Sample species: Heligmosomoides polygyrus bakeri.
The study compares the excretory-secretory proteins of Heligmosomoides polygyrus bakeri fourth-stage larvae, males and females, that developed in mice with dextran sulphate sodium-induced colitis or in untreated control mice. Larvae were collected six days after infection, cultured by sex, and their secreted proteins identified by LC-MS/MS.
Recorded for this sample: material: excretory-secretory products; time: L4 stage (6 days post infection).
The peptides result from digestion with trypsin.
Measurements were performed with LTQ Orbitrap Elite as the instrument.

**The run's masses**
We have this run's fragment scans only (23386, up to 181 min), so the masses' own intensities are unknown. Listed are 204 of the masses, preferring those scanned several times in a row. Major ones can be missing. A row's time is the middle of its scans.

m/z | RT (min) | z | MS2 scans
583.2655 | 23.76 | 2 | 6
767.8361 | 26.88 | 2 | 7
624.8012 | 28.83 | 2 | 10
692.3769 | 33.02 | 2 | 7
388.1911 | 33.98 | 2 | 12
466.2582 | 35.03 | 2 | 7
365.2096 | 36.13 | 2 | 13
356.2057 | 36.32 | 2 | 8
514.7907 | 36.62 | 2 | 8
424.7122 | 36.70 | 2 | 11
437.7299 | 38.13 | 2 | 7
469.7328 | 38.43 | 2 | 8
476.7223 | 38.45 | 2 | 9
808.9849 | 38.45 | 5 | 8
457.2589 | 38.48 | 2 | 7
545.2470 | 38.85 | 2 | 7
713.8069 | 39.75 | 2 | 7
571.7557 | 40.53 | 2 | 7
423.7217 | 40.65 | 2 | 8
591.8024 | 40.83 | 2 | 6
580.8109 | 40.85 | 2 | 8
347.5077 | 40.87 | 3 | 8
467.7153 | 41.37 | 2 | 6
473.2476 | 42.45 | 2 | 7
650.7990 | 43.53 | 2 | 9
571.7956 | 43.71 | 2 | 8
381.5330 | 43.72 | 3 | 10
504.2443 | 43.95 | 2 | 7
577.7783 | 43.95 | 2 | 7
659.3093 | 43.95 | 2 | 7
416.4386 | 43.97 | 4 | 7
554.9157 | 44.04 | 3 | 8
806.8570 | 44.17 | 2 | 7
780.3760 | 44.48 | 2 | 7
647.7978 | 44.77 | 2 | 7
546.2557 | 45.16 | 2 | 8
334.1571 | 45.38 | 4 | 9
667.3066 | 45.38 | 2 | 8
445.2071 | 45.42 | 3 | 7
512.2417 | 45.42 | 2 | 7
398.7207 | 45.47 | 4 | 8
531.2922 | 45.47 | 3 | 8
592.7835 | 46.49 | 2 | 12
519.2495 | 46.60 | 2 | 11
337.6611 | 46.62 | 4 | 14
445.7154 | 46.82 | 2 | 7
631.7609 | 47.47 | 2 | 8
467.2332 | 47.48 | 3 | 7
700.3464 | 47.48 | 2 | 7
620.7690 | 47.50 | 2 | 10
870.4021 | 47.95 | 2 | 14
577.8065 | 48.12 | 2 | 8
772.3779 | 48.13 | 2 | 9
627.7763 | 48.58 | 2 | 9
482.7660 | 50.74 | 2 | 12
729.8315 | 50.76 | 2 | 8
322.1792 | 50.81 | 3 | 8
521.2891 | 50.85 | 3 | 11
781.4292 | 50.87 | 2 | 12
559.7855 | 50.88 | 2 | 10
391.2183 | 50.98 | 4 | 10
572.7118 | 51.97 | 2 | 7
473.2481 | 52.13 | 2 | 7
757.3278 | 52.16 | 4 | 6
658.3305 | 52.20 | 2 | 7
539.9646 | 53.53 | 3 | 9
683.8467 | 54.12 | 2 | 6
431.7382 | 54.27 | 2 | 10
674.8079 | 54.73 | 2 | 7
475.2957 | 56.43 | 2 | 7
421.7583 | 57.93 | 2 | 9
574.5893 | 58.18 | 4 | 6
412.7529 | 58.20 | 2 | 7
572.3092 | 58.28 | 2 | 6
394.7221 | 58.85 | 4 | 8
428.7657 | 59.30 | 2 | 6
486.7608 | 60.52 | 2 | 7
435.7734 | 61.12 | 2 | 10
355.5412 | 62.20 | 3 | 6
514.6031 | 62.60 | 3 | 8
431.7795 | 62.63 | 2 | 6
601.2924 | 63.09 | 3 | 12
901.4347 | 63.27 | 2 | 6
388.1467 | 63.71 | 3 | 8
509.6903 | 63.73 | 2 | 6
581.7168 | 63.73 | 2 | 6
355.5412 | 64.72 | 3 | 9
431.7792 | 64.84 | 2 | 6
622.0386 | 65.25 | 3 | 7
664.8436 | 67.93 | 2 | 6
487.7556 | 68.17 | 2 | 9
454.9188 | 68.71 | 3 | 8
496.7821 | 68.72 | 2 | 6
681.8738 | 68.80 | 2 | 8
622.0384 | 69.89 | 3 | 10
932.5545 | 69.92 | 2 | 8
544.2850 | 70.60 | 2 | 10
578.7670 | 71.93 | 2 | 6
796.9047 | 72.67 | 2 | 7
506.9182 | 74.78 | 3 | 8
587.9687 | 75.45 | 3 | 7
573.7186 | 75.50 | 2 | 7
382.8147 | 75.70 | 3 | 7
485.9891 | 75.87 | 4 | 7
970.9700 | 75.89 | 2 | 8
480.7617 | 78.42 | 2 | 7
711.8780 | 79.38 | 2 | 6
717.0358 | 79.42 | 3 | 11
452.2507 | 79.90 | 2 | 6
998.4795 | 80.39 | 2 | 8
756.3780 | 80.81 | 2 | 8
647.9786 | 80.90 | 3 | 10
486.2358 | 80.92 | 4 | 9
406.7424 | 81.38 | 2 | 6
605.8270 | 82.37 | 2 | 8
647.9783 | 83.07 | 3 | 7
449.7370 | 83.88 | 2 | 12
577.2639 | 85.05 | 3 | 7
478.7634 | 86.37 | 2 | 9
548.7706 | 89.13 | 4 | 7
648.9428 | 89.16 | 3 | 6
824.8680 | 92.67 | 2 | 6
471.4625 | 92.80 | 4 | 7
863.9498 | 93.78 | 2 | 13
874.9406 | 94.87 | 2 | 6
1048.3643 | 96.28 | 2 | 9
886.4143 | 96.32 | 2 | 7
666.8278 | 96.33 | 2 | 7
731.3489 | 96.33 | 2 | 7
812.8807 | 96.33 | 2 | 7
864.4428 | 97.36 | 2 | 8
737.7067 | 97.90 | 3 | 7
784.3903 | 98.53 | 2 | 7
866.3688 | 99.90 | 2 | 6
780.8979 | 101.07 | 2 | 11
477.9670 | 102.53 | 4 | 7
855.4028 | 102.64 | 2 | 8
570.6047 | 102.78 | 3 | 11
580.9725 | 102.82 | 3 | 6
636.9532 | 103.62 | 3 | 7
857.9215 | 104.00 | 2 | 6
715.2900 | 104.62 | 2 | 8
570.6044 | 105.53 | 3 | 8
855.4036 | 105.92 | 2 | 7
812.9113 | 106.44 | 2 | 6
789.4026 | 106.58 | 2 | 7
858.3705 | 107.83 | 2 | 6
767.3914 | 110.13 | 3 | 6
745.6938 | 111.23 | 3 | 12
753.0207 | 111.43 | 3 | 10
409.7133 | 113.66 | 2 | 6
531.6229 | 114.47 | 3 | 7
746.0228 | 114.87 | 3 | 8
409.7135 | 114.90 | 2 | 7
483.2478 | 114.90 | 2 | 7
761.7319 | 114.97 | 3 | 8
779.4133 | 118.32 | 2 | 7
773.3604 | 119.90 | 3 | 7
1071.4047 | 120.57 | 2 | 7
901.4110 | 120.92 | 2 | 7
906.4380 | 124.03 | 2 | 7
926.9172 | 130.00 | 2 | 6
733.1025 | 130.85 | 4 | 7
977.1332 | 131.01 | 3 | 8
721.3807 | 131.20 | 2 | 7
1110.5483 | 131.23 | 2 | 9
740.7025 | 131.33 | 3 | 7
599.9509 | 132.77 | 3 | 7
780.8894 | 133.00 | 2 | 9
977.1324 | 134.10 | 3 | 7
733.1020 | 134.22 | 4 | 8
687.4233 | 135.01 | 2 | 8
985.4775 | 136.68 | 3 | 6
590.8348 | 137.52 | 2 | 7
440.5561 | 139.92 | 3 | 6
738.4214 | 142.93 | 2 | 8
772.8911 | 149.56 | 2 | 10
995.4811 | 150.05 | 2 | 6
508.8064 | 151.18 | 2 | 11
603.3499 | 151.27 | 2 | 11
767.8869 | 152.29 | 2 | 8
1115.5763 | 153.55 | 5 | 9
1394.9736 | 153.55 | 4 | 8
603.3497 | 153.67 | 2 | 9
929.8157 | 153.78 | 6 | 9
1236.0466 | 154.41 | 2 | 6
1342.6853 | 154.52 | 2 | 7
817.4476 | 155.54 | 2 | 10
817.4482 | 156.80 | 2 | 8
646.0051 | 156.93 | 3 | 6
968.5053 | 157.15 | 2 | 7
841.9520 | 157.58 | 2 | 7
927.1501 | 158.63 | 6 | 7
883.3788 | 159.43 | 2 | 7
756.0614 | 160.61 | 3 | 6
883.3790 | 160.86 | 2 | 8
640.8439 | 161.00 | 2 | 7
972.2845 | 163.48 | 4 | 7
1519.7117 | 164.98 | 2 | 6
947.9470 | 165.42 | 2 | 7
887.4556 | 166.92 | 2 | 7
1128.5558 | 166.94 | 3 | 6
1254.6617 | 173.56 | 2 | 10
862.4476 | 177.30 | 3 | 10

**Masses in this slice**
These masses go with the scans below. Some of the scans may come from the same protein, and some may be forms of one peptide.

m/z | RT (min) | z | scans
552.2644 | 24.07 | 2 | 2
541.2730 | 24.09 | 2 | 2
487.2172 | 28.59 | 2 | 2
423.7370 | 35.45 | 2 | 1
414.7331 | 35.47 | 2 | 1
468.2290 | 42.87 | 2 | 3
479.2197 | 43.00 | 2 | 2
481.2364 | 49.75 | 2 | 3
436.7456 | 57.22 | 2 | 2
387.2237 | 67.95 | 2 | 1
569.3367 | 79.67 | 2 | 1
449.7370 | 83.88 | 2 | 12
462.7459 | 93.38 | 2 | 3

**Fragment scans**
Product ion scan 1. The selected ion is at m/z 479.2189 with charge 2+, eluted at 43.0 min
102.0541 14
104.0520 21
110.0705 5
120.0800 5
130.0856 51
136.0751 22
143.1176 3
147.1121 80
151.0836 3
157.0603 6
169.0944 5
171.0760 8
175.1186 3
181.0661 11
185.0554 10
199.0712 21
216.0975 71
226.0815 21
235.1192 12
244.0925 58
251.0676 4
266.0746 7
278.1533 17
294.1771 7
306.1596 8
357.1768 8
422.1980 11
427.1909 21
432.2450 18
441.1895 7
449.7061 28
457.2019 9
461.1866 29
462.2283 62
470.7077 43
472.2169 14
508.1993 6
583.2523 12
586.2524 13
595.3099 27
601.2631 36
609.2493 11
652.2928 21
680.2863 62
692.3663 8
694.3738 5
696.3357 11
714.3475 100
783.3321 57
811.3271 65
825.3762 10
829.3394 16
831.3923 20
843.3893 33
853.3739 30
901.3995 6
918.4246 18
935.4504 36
Fragment assignments: 102.0541: imm(E) | 104.0520: imm(M) | 130.0856: y1-NH3 | 147.1121: y1 | 216.0975: a2 | 226.0815: b2-H2O | 244.0925: b2 | 278.1533: y2 | 357.1768: b3 | 422.1980: y7(2+) | 470.7077: precursor-NH3(2+) | 508.1993: b4 | 583.2523: y5-H2O | 601.2631: y5 | 609.2493: b5 | 652.2928: a6 | 680.2863: b6 | 696.3357: y6-H2O | 714.3475: y6 | 783.3321: a7 | 811.3271: b7 | 825.3762: y7-H2O | 843.3893: y7
Putative IDs:
#1 NEIETAMK with a sodium ion in place of a proton (+21.982 Da); the site is not settled (confidence 0.90)

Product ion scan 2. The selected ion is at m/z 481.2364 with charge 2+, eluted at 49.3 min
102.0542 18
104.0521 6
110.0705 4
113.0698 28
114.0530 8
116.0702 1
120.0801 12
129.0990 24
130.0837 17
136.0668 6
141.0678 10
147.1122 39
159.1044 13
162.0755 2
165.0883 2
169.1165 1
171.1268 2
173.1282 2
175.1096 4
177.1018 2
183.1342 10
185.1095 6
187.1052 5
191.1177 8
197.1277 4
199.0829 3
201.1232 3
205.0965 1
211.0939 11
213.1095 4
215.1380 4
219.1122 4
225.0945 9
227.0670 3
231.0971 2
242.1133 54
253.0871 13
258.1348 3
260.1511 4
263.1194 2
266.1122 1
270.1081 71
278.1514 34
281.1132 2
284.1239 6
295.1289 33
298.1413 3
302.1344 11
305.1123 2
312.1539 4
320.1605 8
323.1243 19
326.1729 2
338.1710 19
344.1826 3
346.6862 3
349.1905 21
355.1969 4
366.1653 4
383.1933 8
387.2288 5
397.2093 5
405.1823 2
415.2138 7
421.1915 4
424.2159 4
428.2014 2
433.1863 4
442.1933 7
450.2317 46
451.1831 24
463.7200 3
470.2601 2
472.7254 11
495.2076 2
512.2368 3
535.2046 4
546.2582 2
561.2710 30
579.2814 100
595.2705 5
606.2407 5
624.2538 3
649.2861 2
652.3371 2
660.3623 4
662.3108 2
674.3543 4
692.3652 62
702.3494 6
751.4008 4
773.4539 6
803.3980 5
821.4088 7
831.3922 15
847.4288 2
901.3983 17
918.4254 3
Against scan 1, this peptide measures about 4.03 Da heavier. Shared peaks include scan 1's y1 and y2. Moved by the same mass: that scan's b4 to 512.2368.
Fragment assignments: 102.0542: imm(E) | 104.0521: imm(M) | 113.0698: a1 | 130.0837: y1-NH3 | 141.0678: b1 | 147.1122: y1 | 231.0971: ET internal | 242.1133: a2 | 270.1081: b2 | 278.1514: y2 | 284.1239: ETA-H2O internal | 302.1344: ETA internal | 326.1729: IET-H2O internal | 338.1710: y6-NH3(2+) | 344.1826: IET internal | 346.6862: y6(2+) | 349.1905: y3 | 355.1969: a3 | 366.1653: b3-NH3 | 383.1933: b3 | 472.7254: precursor-NH3(2+) | 495.2076: b4-NH3 | 512.2368: b4 | 561.2710: y5-H2O | 579.2814: y5 | 595.2705: b5-H2O | 674.3543: y6-H2O | 692.3652: y6 | 803.3980: y7-H2O | 821.4088: y7
Putative IDs:
#1 (+26.02)-NEIETAMK (confidence 0.65)
#2 something unlisted (confidence 0.35)

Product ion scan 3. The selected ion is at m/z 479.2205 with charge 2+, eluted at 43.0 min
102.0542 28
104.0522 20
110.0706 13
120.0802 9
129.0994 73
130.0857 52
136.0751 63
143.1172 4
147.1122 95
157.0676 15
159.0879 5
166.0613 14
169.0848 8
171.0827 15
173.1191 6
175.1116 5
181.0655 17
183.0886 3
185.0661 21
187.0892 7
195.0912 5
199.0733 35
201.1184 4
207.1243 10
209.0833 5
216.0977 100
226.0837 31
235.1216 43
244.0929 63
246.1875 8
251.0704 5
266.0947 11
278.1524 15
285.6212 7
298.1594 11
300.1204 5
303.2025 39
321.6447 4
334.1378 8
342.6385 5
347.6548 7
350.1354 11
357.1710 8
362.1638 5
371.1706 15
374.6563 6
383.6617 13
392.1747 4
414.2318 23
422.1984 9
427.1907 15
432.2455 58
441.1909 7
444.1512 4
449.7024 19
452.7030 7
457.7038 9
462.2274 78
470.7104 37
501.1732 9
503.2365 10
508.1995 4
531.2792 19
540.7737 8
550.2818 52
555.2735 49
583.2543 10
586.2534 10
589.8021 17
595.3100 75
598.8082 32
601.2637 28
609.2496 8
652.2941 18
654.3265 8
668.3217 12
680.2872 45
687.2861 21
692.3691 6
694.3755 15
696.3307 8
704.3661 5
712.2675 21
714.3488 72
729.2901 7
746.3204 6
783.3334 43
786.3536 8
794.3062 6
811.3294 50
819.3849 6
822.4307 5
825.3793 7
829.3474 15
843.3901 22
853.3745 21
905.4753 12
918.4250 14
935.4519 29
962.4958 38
The same precursor as scan 1 and at about the same time. Recurring here: that scan's b6, b7, y1, y2, y5, y6, y7 and y7(2+).
Fragment assignments: 102.0542: imm(E) | 104.0522: imm(M) | 130.0857: y1-NH3 | 147.1122: y1 | 216.0977: a2 | 226.0837: b2-H2O | 244.0929: b2 | 278.1524: y2 | 422.1984: y7(2+) | 470.7104: precursor-NH3(2+) | 508.1995: b4 | 583.2543: y5-H2O | 601.2637: y5 | 609.2496: b5 | 652.2941: a6 | 680.2872: b6 | 696.3307: y6-H2O | 714.3488: y6 | 783.3334: a7 | 794.3062: b7-NH3 | 811.3294: b7 | 825.3793: y7-H2O | 843.3901: y7
Putative IDs:
#1 NEIETAMK with a sodium ion in place of a proton (+21.982 Da) (unlocalised) (confidence 0.90)

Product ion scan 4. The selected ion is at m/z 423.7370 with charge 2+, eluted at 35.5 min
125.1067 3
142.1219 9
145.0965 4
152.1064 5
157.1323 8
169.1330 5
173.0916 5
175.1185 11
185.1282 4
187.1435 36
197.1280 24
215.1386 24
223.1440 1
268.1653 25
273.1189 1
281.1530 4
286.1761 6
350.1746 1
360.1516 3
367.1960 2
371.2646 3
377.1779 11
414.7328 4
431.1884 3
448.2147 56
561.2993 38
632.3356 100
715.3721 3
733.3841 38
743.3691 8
Fragment assignments: 145.0965: TA-CO internal | 157.1323: AI-CO internal | 173.0916: TA internal | 175.1185: y1 | 185.1282: AI internal | 187.1435: a2 | 197.1280: b2-H2O | 215.1386: b2 | 268.1653: b3-H2O | 273.1189: y2-NH3 | 281.1530: y5(2+) | 286.1761: b3 | 360.1516: y3-NH3 | 367.1960: y7(2+) | 377.1779: y3 | 414.7328: precursor-H2O(2+) | 431.1884: y4-NH3 | 448.2147: y4 | 561.2993: y5 | 632.3356: y6 | 715.3721: y7-H2O | 733.3841: y7
Putative IDs:
#1 LTAIASDR (confidence 0.99)

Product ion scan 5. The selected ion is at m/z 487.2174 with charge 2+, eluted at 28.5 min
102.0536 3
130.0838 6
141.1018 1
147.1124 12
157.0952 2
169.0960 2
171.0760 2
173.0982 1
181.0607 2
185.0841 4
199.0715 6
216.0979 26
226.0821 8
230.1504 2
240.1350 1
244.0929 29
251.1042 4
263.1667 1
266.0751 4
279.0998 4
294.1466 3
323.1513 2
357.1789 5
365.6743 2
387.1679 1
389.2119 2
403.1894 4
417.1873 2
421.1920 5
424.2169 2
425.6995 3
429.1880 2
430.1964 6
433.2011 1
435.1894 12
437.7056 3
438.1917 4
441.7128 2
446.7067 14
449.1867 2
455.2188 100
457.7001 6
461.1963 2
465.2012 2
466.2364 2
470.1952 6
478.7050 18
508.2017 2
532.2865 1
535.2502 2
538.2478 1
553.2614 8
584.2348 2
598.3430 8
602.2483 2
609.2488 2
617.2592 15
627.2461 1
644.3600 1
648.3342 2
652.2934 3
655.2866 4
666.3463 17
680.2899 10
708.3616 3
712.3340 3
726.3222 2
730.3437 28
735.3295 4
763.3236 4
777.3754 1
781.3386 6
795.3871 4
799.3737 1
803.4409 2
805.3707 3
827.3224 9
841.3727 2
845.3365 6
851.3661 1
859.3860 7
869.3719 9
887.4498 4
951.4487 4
Compared with scan 3, this peptide measures about 15.99 Da heavier. Shared peaks include that scan's b2, b4, b5, b6 and y1. Shifted by that mass: scan 3's b7 to 827.3224, y2 to 294.1466, y5 to 617.2592, y6 to 730.3437, y7 to 859.3860.
Fragment assignments: 102.0536: imm(E) | 130.0838: y1-NH3 | 147.1124: y1 | 216.0979: a2 | 226.0821: b2-H2O | 230.1504: y2-CH4SO | 244.0929: b2 | 294.1466: y2 | 357.1789: b3 | 365.6743: y6(2+) | 421.1920: y7-H2O(2+) | 430.1964: y7(2+) | 455.2188: precursor-CH4SO(2+) | 466.2364: y4 | 478.7050: precursor-NH3(2+) | 508.2017: b4 | 553.2614: y5-CH4SO | 609.2488: b5 | 617.2592: y5 | 652.2934: a6 | 666.3463: y6-CH4SO | 680.2899: b6 | 712.3340: y6-H2O | 730.3437: y6 | 763.3236: b7-CH4SO | 795.3871: y7-CH4SO | 827.3224: b7 | 841.3727: y7-H2O | 859.3860: y7
Putative IDs:
#1 NEIETAM(+15.99)K + a sodium ion in place of a proton (+21.982 Da) (site open) (confidence 0.90)

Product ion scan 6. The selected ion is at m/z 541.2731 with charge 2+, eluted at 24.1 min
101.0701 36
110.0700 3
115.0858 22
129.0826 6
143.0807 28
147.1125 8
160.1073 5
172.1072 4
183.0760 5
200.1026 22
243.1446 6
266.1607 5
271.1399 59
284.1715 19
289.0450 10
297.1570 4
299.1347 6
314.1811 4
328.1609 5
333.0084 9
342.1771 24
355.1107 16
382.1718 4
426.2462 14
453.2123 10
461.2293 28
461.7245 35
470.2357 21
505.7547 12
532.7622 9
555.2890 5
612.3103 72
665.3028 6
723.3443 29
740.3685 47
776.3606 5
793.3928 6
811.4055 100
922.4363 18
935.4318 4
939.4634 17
Fragment assignments: 101.0701: imm(Q) | 110.0700: imm(H) | 115.0858: a2 | 143.0807: b2 | 147.1125: y1 | 172.1072: AQ-CO internal | 200.1026: AQ internal | 243.1446: a3 | 266.1607: y2-H2O | 271.1399: b3 | 284.1715: y2 | 314.1811: a4 | 328.1609: QAQ internal | 342.1771: b4 | 426.2462: y4 | 453.2123: b5-NH3 | 461.2293: y9-H2O(2+) | 461.7245: y9-NH3(2+) | 470.2357: b5 | 505.7547: y10(2+) | 532.7622: precursor-NH3(2+) | 555.2890: y5 | 612.3103: y6 | 723.3443: y7-NH3 | 740.3685: y7 | 793.3928: y8-H2O | 811.4055: y8 | 922.4363: y9-NH3 | 935.4318: b10 | 939.4634: y9
Putative IDs:
#1 AAQAQGEAAHK (confidence 0.99)

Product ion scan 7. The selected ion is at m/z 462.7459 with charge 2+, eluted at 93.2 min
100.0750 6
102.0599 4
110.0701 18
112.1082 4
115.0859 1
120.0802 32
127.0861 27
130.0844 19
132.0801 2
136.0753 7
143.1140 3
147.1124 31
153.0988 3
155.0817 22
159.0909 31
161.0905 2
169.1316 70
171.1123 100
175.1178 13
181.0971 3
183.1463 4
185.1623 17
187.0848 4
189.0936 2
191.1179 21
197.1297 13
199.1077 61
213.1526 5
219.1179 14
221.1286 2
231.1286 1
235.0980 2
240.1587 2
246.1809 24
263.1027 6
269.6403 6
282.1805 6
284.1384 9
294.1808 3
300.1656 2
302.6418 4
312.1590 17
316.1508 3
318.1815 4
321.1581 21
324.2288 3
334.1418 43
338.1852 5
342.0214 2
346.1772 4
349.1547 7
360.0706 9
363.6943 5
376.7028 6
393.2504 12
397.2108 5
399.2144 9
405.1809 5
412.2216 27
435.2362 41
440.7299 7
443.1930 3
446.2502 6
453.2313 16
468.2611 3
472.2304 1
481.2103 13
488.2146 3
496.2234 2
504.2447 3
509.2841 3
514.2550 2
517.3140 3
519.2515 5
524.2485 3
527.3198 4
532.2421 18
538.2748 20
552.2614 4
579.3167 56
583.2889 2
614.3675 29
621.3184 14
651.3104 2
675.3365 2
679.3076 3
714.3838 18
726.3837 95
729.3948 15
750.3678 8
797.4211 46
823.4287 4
Fragment assignments: 100.0750: a1 | 120.0802: imm(F) | 130.0844: y1-NH3 | 147.1124: y1 | 171.1123: a2 | 181.0971: b2-H2O | 199.1077: b2 | 246.1809: y2 | 263.1027: FD internal | 318.1815: a3 | 334.1418: AFD internal | 346.1772: b3 | 363.6943: y6(2+) | 393.2504: y3 | 399.2144: y7(2+) | 405.1809: AFDA internal | 443.1930: b4-H2O | 481.2103: FDAF internal | 504.2447: a5 | 532.2421: b5 | 579.3167: y5 | 651.3104: a6 | 679.3076: b6 | 726.3837: y6 | 797.4211: y7
Putative IDs:
#1 (+26.02)-TAFDAFVK (confidence 0.80)
#2 something unlisted (confidence 0.20)

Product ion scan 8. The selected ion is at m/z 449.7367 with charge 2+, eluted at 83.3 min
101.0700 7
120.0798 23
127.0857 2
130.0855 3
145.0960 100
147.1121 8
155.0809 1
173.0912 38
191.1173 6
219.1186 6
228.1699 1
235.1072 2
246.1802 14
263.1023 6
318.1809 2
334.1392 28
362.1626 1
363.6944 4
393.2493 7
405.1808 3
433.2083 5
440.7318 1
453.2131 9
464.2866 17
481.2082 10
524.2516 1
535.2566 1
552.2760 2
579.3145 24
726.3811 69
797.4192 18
Fragment assignments: 120.0798: imm(F) | 130.0855: y1-NH3 | 145.0960: a2 | 147.1121: y1 | 155.0809: b2-H2O | 173.0912: b2 | 228.1699: y2-H2O | 235.1072: FD-CO internal | 246.1802: y2 | 263.1023: FD internal | 318.1809: AFV internal | 334.1392: AFD internal | 363.6944: y6(2+) | 393.2493: y3 | 433.2083: DAFV internal | 440.7318: precursor-H2O(2+) | 464.2866: y4 | 481.2082: FDAF internal | 579.3145: y5 | 726.3811: y6 | 797.4192: y7
Putative IDs:
#1 TAFDAFVK (confidence 0.99)

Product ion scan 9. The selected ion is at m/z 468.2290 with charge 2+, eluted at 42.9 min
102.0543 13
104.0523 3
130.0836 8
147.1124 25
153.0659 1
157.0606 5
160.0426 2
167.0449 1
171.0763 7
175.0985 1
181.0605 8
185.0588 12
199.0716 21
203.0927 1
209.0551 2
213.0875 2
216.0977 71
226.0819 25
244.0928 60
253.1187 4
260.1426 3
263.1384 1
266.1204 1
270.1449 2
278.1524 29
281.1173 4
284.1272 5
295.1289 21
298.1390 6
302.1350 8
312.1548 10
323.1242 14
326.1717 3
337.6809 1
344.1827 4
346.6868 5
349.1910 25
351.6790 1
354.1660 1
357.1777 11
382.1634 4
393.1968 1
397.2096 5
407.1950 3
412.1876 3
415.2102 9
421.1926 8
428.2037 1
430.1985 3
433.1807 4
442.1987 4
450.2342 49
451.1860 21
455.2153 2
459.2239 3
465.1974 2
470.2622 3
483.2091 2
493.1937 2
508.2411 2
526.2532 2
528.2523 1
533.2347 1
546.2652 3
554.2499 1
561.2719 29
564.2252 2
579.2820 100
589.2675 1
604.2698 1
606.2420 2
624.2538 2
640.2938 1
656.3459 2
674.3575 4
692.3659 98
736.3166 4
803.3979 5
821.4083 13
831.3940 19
Against scan 1, the neutral mass is about 21.98 Da lighter. Recurring here: that scan's b2, b3, y1 and y2. Shifted by that mass: scan 1's y5 to 579.2820, y6 to 692.3659, y7 to 821.4083.
Fragment assignments: 102.0543: imm(E) | 104.0523: imm(M) | 147.1124: y1 | 216.0977: a2 | 226.0819: b2-H2O | 244.0928: b2 | 260.1426: y2-H2O | 278.1524: y2 | 284.1272: ETA-H2O internal | 302.1350: ETA internal | 326.1717: IET-H2O internal | 337.6809: y6-H2O(2+) | 344.1827: IET internal | 346.6868: y6(2+) | 349.1910: y3 | 357.1777: b3 | 450.2342: y4 | 459.2239: precursor-H2O(2+) | 561.2719: y5-H2O | 579.2820: y5 | 640.2938: b6-H2O | 674.3575: y6-H2O | 692.3659: y6 | 803.3979: y7-H2O | 821.4083: y7
Putative IDs:
#1 NEIETAMK (confidence 0.99)

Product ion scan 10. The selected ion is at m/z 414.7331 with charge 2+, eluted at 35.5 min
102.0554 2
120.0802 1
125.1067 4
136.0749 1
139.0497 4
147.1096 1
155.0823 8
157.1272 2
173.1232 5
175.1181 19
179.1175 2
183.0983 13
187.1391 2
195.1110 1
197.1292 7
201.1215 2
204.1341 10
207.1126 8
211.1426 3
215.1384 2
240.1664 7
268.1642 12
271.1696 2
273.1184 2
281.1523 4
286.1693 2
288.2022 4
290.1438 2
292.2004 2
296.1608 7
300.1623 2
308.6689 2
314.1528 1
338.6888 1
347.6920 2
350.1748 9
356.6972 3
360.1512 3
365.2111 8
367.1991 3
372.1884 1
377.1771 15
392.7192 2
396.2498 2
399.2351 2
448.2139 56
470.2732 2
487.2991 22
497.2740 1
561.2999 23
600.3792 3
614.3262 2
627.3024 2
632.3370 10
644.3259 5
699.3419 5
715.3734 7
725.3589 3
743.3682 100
Against scan 4, the neutral mass is about 18.01 Da lighter. The peaks in common include scan 4's y1, y3, y4, y5, y5(2+) and y6. Shifted by that mass: scan 4's b2 to 197.1292, b3 to 268.1642, y7 to 715.3734.
Fragment assignments: 175.1181: y1 | 179.1175: b2-H2O | 197.1292: b2 | 240.1664: a3 | 268.1642: b3 | 273.1184: y2-NH3 | 281.1523: y5(2+) | 290.1438: y2 | 360.1512: y3-NH3 | 377.1771: y3 | 448.2139: y4 | 561.2999: y5 | 614.3262: y6-H2O | 632.3370: y6 | 715.3734: y7
Putative IDs:
#1 LT(-18.01)AIASDR (confidence 0.90)

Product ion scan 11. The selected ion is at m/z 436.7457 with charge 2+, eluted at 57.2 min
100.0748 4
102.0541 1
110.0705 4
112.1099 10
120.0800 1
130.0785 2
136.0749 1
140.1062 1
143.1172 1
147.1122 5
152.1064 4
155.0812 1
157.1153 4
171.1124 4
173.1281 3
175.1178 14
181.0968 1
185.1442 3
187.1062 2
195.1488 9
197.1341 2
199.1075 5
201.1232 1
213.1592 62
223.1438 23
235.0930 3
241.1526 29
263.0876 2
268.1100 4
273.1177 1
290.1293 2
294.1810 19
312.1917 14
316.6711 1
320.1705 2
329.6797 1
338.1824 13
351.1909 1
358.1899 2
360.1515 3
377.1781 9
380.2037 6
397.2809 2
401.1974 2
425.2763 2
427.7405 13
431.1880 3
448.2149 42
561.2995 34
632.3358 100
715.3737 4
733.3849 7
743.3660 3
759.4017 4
Relative to scan 4, this peptide measures about 26.02 Da heavier. The peaks in common include that scan's y1, y3, y4, y5, y6 and y7. Moved by the same mass: that scan's b2 to 241.1526, b3 to 312.1917.
Fragment assignments: 112.1099: a1 | 140.1062: b1 | 175.1178: y1 | 213.1592: a2 | 223.1438: b2-H2O | 241.1526: b2 | 273.1177: y2-NH3 | 294.1810: b3-H2O | 312.1917: b3 | 316.6711: y6(2+) | 358.1899: y7-H2O(2+) | 360.1515: y3-NH3 | 377.1781: y3 | 397.2809: a4 | 425.2763: b4 | 427.7405: precursor-H2O(2+) | 431.1880: y4-NH3 | 448.2149: y4 | 561.2995: y5 | 632.3358: y6 | 715.3737: y7-H2O | 733.3849: y7
Putative IDs:
#1 (+26.02)-LTAIASDR (confidence 0.85)
#2 something unlisted (confidence 0.15)

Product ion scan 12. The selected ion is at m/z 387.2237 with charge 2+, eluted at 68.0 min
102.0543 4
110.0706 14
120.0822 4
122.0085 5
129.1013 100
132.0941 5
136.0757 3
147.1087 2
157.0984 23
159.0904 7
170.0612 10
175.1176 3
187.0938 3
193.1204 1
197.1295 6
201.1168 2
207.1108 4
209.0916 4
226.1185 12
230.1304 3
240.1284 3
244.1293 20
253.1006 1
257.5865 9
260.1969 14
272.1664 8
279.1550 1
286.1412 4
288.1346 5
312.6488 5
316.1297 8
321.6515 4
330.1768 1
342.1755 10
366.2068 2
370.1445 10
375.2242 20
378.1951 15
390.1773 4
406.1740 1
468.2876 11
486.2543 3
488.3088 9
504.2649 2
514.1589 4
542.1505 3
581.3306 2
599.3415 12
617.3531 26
Fragment assignments: 102.0543: imm(E) | 129.1013: a2 | 157.0984: b2 | 244.1293: DK internal | 260.1969: y2 | 286.1412: b3 | 375.2242: y3 | 486.2543: EIDK internal | 488.3088: y4 | 599.3415: y5-H2O | 617.3531: y5
Putative IDs:
#1 GVEIDKL (confidence 0.85)
#2 something unlisted (confidence 0.15)

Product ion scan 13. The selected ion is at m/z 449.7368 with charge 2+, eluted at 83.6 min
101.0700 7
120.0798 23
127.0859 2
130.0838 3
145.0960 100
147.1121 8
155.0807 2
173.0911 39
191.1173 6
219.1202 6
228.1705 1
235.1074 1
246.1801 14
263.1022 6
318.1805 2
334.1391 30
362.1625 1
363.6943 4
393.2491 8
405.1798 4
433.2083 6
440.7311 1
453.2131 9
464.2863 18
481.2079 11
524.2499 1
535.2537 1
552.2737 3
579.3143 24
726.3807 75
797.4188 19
Same precursor as scan 8 and at about the same time. Shared peaks include scan 8's y1, y2, y3, y4, y5, y6, y6(2+) and y7.
Fragment assignments: 120.0798: imm(F) | 130.0838: y1-NH3 | 145.0960: a2 | 147.1121: y1 | 155.0807: b2-H2O | 173.0911: b2 | 228.1705: y2-H2O | 235.1074: FD-CO internal | 246.1801: y2 | 263.1022: FD internal | 318.1805: AFV internal | 334.1391: AFD internal | 363.6943: y6(2+) | 393.2491: y3 | 433.2083: DAFV internal | 440.7311: precursor-H2O(2+) | 464.2863: y4 | 481.2079: FDAF internal | 579.3143: y5 | 726.3807: y6 | 797.4188: y7
Putative IDs:
#1 TAFDAFVK (confidence 0.99)

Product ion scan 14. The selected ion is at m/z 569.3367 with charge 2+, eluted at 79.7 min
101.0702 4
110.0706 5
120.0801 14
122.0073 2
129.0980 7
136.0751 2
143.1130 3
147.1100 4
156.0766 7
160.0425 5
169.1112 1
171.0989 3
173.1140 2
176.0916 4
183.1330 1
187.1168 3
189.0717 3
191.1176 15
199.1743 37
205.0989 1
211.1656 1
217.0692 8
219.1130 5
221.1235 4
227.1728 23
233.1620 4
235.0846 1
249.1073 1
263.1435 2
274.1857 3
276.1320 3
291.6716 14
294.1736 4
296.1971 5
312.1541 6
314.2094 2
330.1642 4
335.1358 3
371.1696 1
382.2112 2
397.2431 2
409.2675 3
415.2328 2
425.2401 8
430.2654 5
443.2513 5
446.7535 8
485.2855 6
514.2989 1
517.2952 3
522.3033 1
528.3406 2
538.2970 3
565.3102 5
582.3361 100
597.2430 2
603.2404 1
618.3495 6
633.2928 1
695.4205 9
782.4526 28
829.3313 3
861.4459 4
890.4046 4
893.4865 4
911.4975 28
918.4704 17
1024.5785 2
Fragment assignments: 227.1728: b2 | 274.1857: y2 | 291.6716: y5(2+) | 312.1541: LQ(+0.98)S-H2O internal | 330.1642: LQ(+0.98)S internal | 425.2401: b4-H2O | 443.2513: b4 | 485.2855: y4 | 565.3102: y5-NH3 | 582.3361: y5 | 695.4205: y6 | 782.4526: y7 | 893.4865: y8-H2O | 911.4975: y8 | 1024.5785: y9
Putative IDs:
#1 LLQ(+0.98)SLPPNVR (confidence 0.99)

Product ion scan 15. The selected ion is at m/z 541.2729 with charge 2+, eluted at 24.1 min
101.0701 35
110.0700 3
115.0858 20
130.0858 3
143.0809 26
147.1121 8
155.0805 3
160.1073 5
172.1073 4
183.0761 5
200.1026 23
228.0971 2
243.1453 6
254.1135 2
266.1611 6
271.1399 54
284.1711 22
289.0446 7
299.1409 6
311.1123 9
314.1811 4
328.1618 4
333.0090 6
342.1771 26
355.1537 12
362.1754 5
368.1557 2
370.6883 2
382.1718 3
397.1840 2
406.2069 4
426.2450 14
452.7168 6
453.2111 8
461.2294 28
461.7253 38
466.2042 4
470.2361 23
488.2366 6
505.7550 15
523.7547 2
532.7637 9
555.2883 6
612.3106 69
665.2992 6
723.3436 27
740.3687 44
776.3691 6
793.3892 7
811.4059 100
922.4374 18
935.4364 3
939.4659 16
Same precursor as scan 6 and at about the same time. Recurring here: that scan's y2, y4, y5, y6, y7, y8, y9 and y10(2+).
Fragment assignments: 101.0701: imm(Q) | 110.0700: imm(H) | 115.0858: a2 | 130.0858: y1-NH3 | 143.0809: b2 | 147.1121: y1 | 172.1073: AQ-CO internal | 200.1026: AQ internal | 243.1453: a3 | 254.1135: b3-NH3 | 266.1611: y2-H2O | 271.1399: b3 | 284.1711: y2 | 314.1811: a4 | 328.1618: QAQ internal | 342.1771: b4 | 362.1754: y7-NH3(2+) | 370.6883: y7(2+) | 406.2069: y8(2+) | 426.2450: y4 | 453.2111: b5-NH3 | 461.2294: y9-H2O(2+) | 461.7253: y9-NH3(2+) | 470.2361: b5 | 505.7550: y10(2+) | 532.7637: precursor-NH3(2+) | 555.2883: y5 | 612.3106: y6 | 723.3436: y7-NH3 | 740.3687: y7 | 793.3892: y8-H2O | 811.4059: y8 | 922.4374: y9-NH3 | 935.4364: b10 | 939.4659: y9
Putative IDs:
#1 AAQAQGEAAHK (confidence 0.99)

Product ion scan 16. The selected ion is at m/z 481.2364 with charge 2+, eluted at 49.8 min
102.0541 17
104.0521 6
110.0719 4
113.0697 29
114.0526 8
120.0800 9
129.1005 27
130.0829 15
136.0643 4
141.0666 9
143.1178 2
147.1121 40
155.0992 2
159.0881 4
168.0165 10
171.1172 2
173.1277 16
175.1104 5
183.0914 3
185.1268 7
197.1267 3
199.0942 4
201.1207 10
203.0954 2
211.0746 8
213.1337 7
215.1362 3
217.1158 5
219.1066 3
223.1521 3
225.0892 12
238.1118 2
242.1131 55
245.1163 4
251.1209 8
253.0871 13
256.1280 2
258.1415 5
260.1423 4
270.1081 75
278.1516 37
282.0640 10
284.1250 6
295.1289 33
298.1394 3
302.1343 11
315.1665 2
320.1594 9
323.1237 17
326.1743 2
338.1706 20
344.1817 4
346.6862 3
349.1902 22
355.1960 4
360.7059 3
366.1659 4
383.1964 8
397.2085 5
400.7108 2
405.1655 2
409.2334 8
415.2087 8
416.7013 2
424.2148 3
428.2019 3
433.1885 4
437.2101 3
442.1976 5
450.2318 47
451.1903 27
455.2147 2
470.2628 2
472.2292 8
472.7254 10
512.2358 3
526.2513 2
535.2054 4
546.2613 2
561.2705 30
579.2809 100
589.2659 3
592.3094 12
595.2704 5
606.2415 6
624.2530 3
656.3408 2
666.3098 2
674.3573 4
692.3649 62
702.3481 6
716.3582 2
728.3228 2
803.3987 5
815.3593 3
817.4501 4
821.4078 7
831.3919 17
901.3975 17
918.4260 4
Against scan 9, this peptide measures about 26.01 Da heavier. The peaks in common include scan 9's y1, y2, y3, y5, y6, y6(2+) and y7. Shifted by that mass: scan 9's b2 to 270.1081, b3 to 383.1964.
Fragment assignments: 102.0541: imm(E) | 104.0521: imm(M) | 113.0697: a1 | 141.0666: b1 | 147.1121: y1 | 242.1131: a2 | 260.1423: y2-H2O | 270.1081: b2 | 278.1516: y2 | 284.1250: ETA-H2O internal | 302.1343: ETA internal | 338.1706: y6-NH3(2+) | 344.1817: IET internal | 346.6862: y6(2+) | 349.1902: y3 | 355.1960: a3 | 366.1659: b3-NH3 | 383.1964: b3 | 472.2292: precursor-H2O(2+) | 472.7254: precursor-NH3(2+) | 512.2358: b4 | 561.2705: y5-H2O | 579.2809: y5 | 595.2704: b5-H2O | 666.3098: b6-H2O | 674.3573: y6-H2O | 692.3649: y6 | 803.3987: y7-H2O | 815.3593: b7 | 821.4078: y7
Putative IDs:
#1 (+26.02)-NEIETAMK (confidence 0.80)
#2 something unlisted (confidence 0.20)

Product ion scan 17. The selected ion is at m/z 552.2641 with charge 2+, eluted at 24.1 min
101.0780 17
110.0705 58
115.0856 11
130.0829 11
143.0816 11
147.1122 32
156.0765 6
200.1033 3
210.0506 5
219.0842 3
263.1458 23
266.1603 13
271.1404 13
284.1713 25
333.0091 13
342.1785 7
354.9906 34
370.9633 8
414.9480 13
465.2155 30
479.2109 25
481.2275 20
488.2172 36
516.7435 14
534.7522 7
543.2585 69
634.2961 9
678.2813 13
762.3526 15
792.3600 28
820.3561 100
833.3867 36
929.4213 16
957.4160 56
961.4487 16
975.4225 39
Against scan 6, this peptide measures about 21.98 Da heavier. Recurring here: scan 6's b2, b3, b4, y1 and y2. Shifted by that mass: scan 6's b10 to 957.4160, y6 to 634.2961, y7 to 762.3526, y8 to 833.3867, y9 to 961.4487.
Fragment assignments: 110.0705: imm(H) | 115.0856: a2 | 143.0816: b2 | 147.1122: y1 | 200.1033: AQ internal | 266.1603: y2-H2O | 271.1404: b3 | 284.1713: y2 | 342.1785: b4 | 479.2109: b10(2+) | 481.2275: y9(2+) | 516.7435: y10(2+) | 543.2585: precursor-H2O(2+) | 634.2961: y6 | 678.2813: b7 | 762.3526: y7 | 792.3600: a9 | 820.3561: b9 | 833.3867: y8 | 929.4213: a10 | 957.4160: b10 | 961.4487: y9
Putative IDs:
#1 AAQAQGEAAHK, carrying a sodium ion in place of a proton (+21.982 Da) at an undetermined site (confidence 0.90)

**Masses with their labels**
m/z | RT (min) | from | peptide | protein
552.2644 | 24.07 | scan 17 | AAQAQGEAAHK, carrying a sodium ion in place of a proton (+21.982 Da) at an undetermined site | DUF148 domain-containing protein (A0A183GNC2)
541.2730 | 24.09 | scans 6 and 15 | AAQAQGEAAHK | DUF148 domain-containing protein (A0A183GNC2)
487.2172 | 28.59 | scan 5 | NEIETAM(+15.99)K plus a sodium ion in place of a proton (+21.982 Da), site not determined | DUF148 domain-containing protein (A0A183GNC2)
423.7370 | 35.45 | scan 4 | LTAIASDR | DUF148 domain-containing protein (A0A183GNC2)
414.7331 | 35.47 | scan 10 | LT(-18.01)AIASDR | DUF148 domain-containing protein (A0A183GNC2)
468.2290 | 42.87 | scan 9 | NEIETAMK | DUF148 domain-containing protein (A0A183GNC2)
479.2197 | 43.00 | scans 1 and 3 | NEIETAMK, carrying a sodium ion in place of a proton (+21.982 Da) at an undetermined site | DUF148 domain-containing protein (A0A183GNC2)
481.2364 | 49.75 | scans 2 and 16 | (+26.02)-NEIETAMK (uncertain) | DUF148 domain-containing protein (A0A183GNC2), if the peptide is right
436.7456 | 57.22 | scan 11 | (+26.02)-LTAIASDR | DUF148 domain-containing protein (A0A183GNC2)
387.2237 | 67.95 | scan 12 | GVEIDKL | DUF148 domain-containing protein (A0A183GNC2)
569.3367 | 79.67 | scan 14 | LLQ(+0.98)SLPPNVR | DUF148 domain-containing protein (A0A183GNC2)
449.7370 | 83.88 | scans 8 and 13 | TAFDAFVK | DUF148 domain-containing protein (A0A183GNC2)
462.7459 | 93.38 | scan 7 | (+26.02)-TAFDAFVK (uncertain) | DUF148 domain-containing protein (A0A183GNC2), if the peptide is right

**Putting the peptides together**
- Scans 1, 3, 4, 5, 6, 8, 9, 10, 11, 12, 13, 14, 15 and 17: 6 peptides of DUF148 domain-containing protein (HPBE_LOCUS24191, A0A183GNC2). These scans cover residues 69-76, 80-90, 107-114 and 122-145 of its 146 residues. Scans 2, 7 and 16 may belong here too.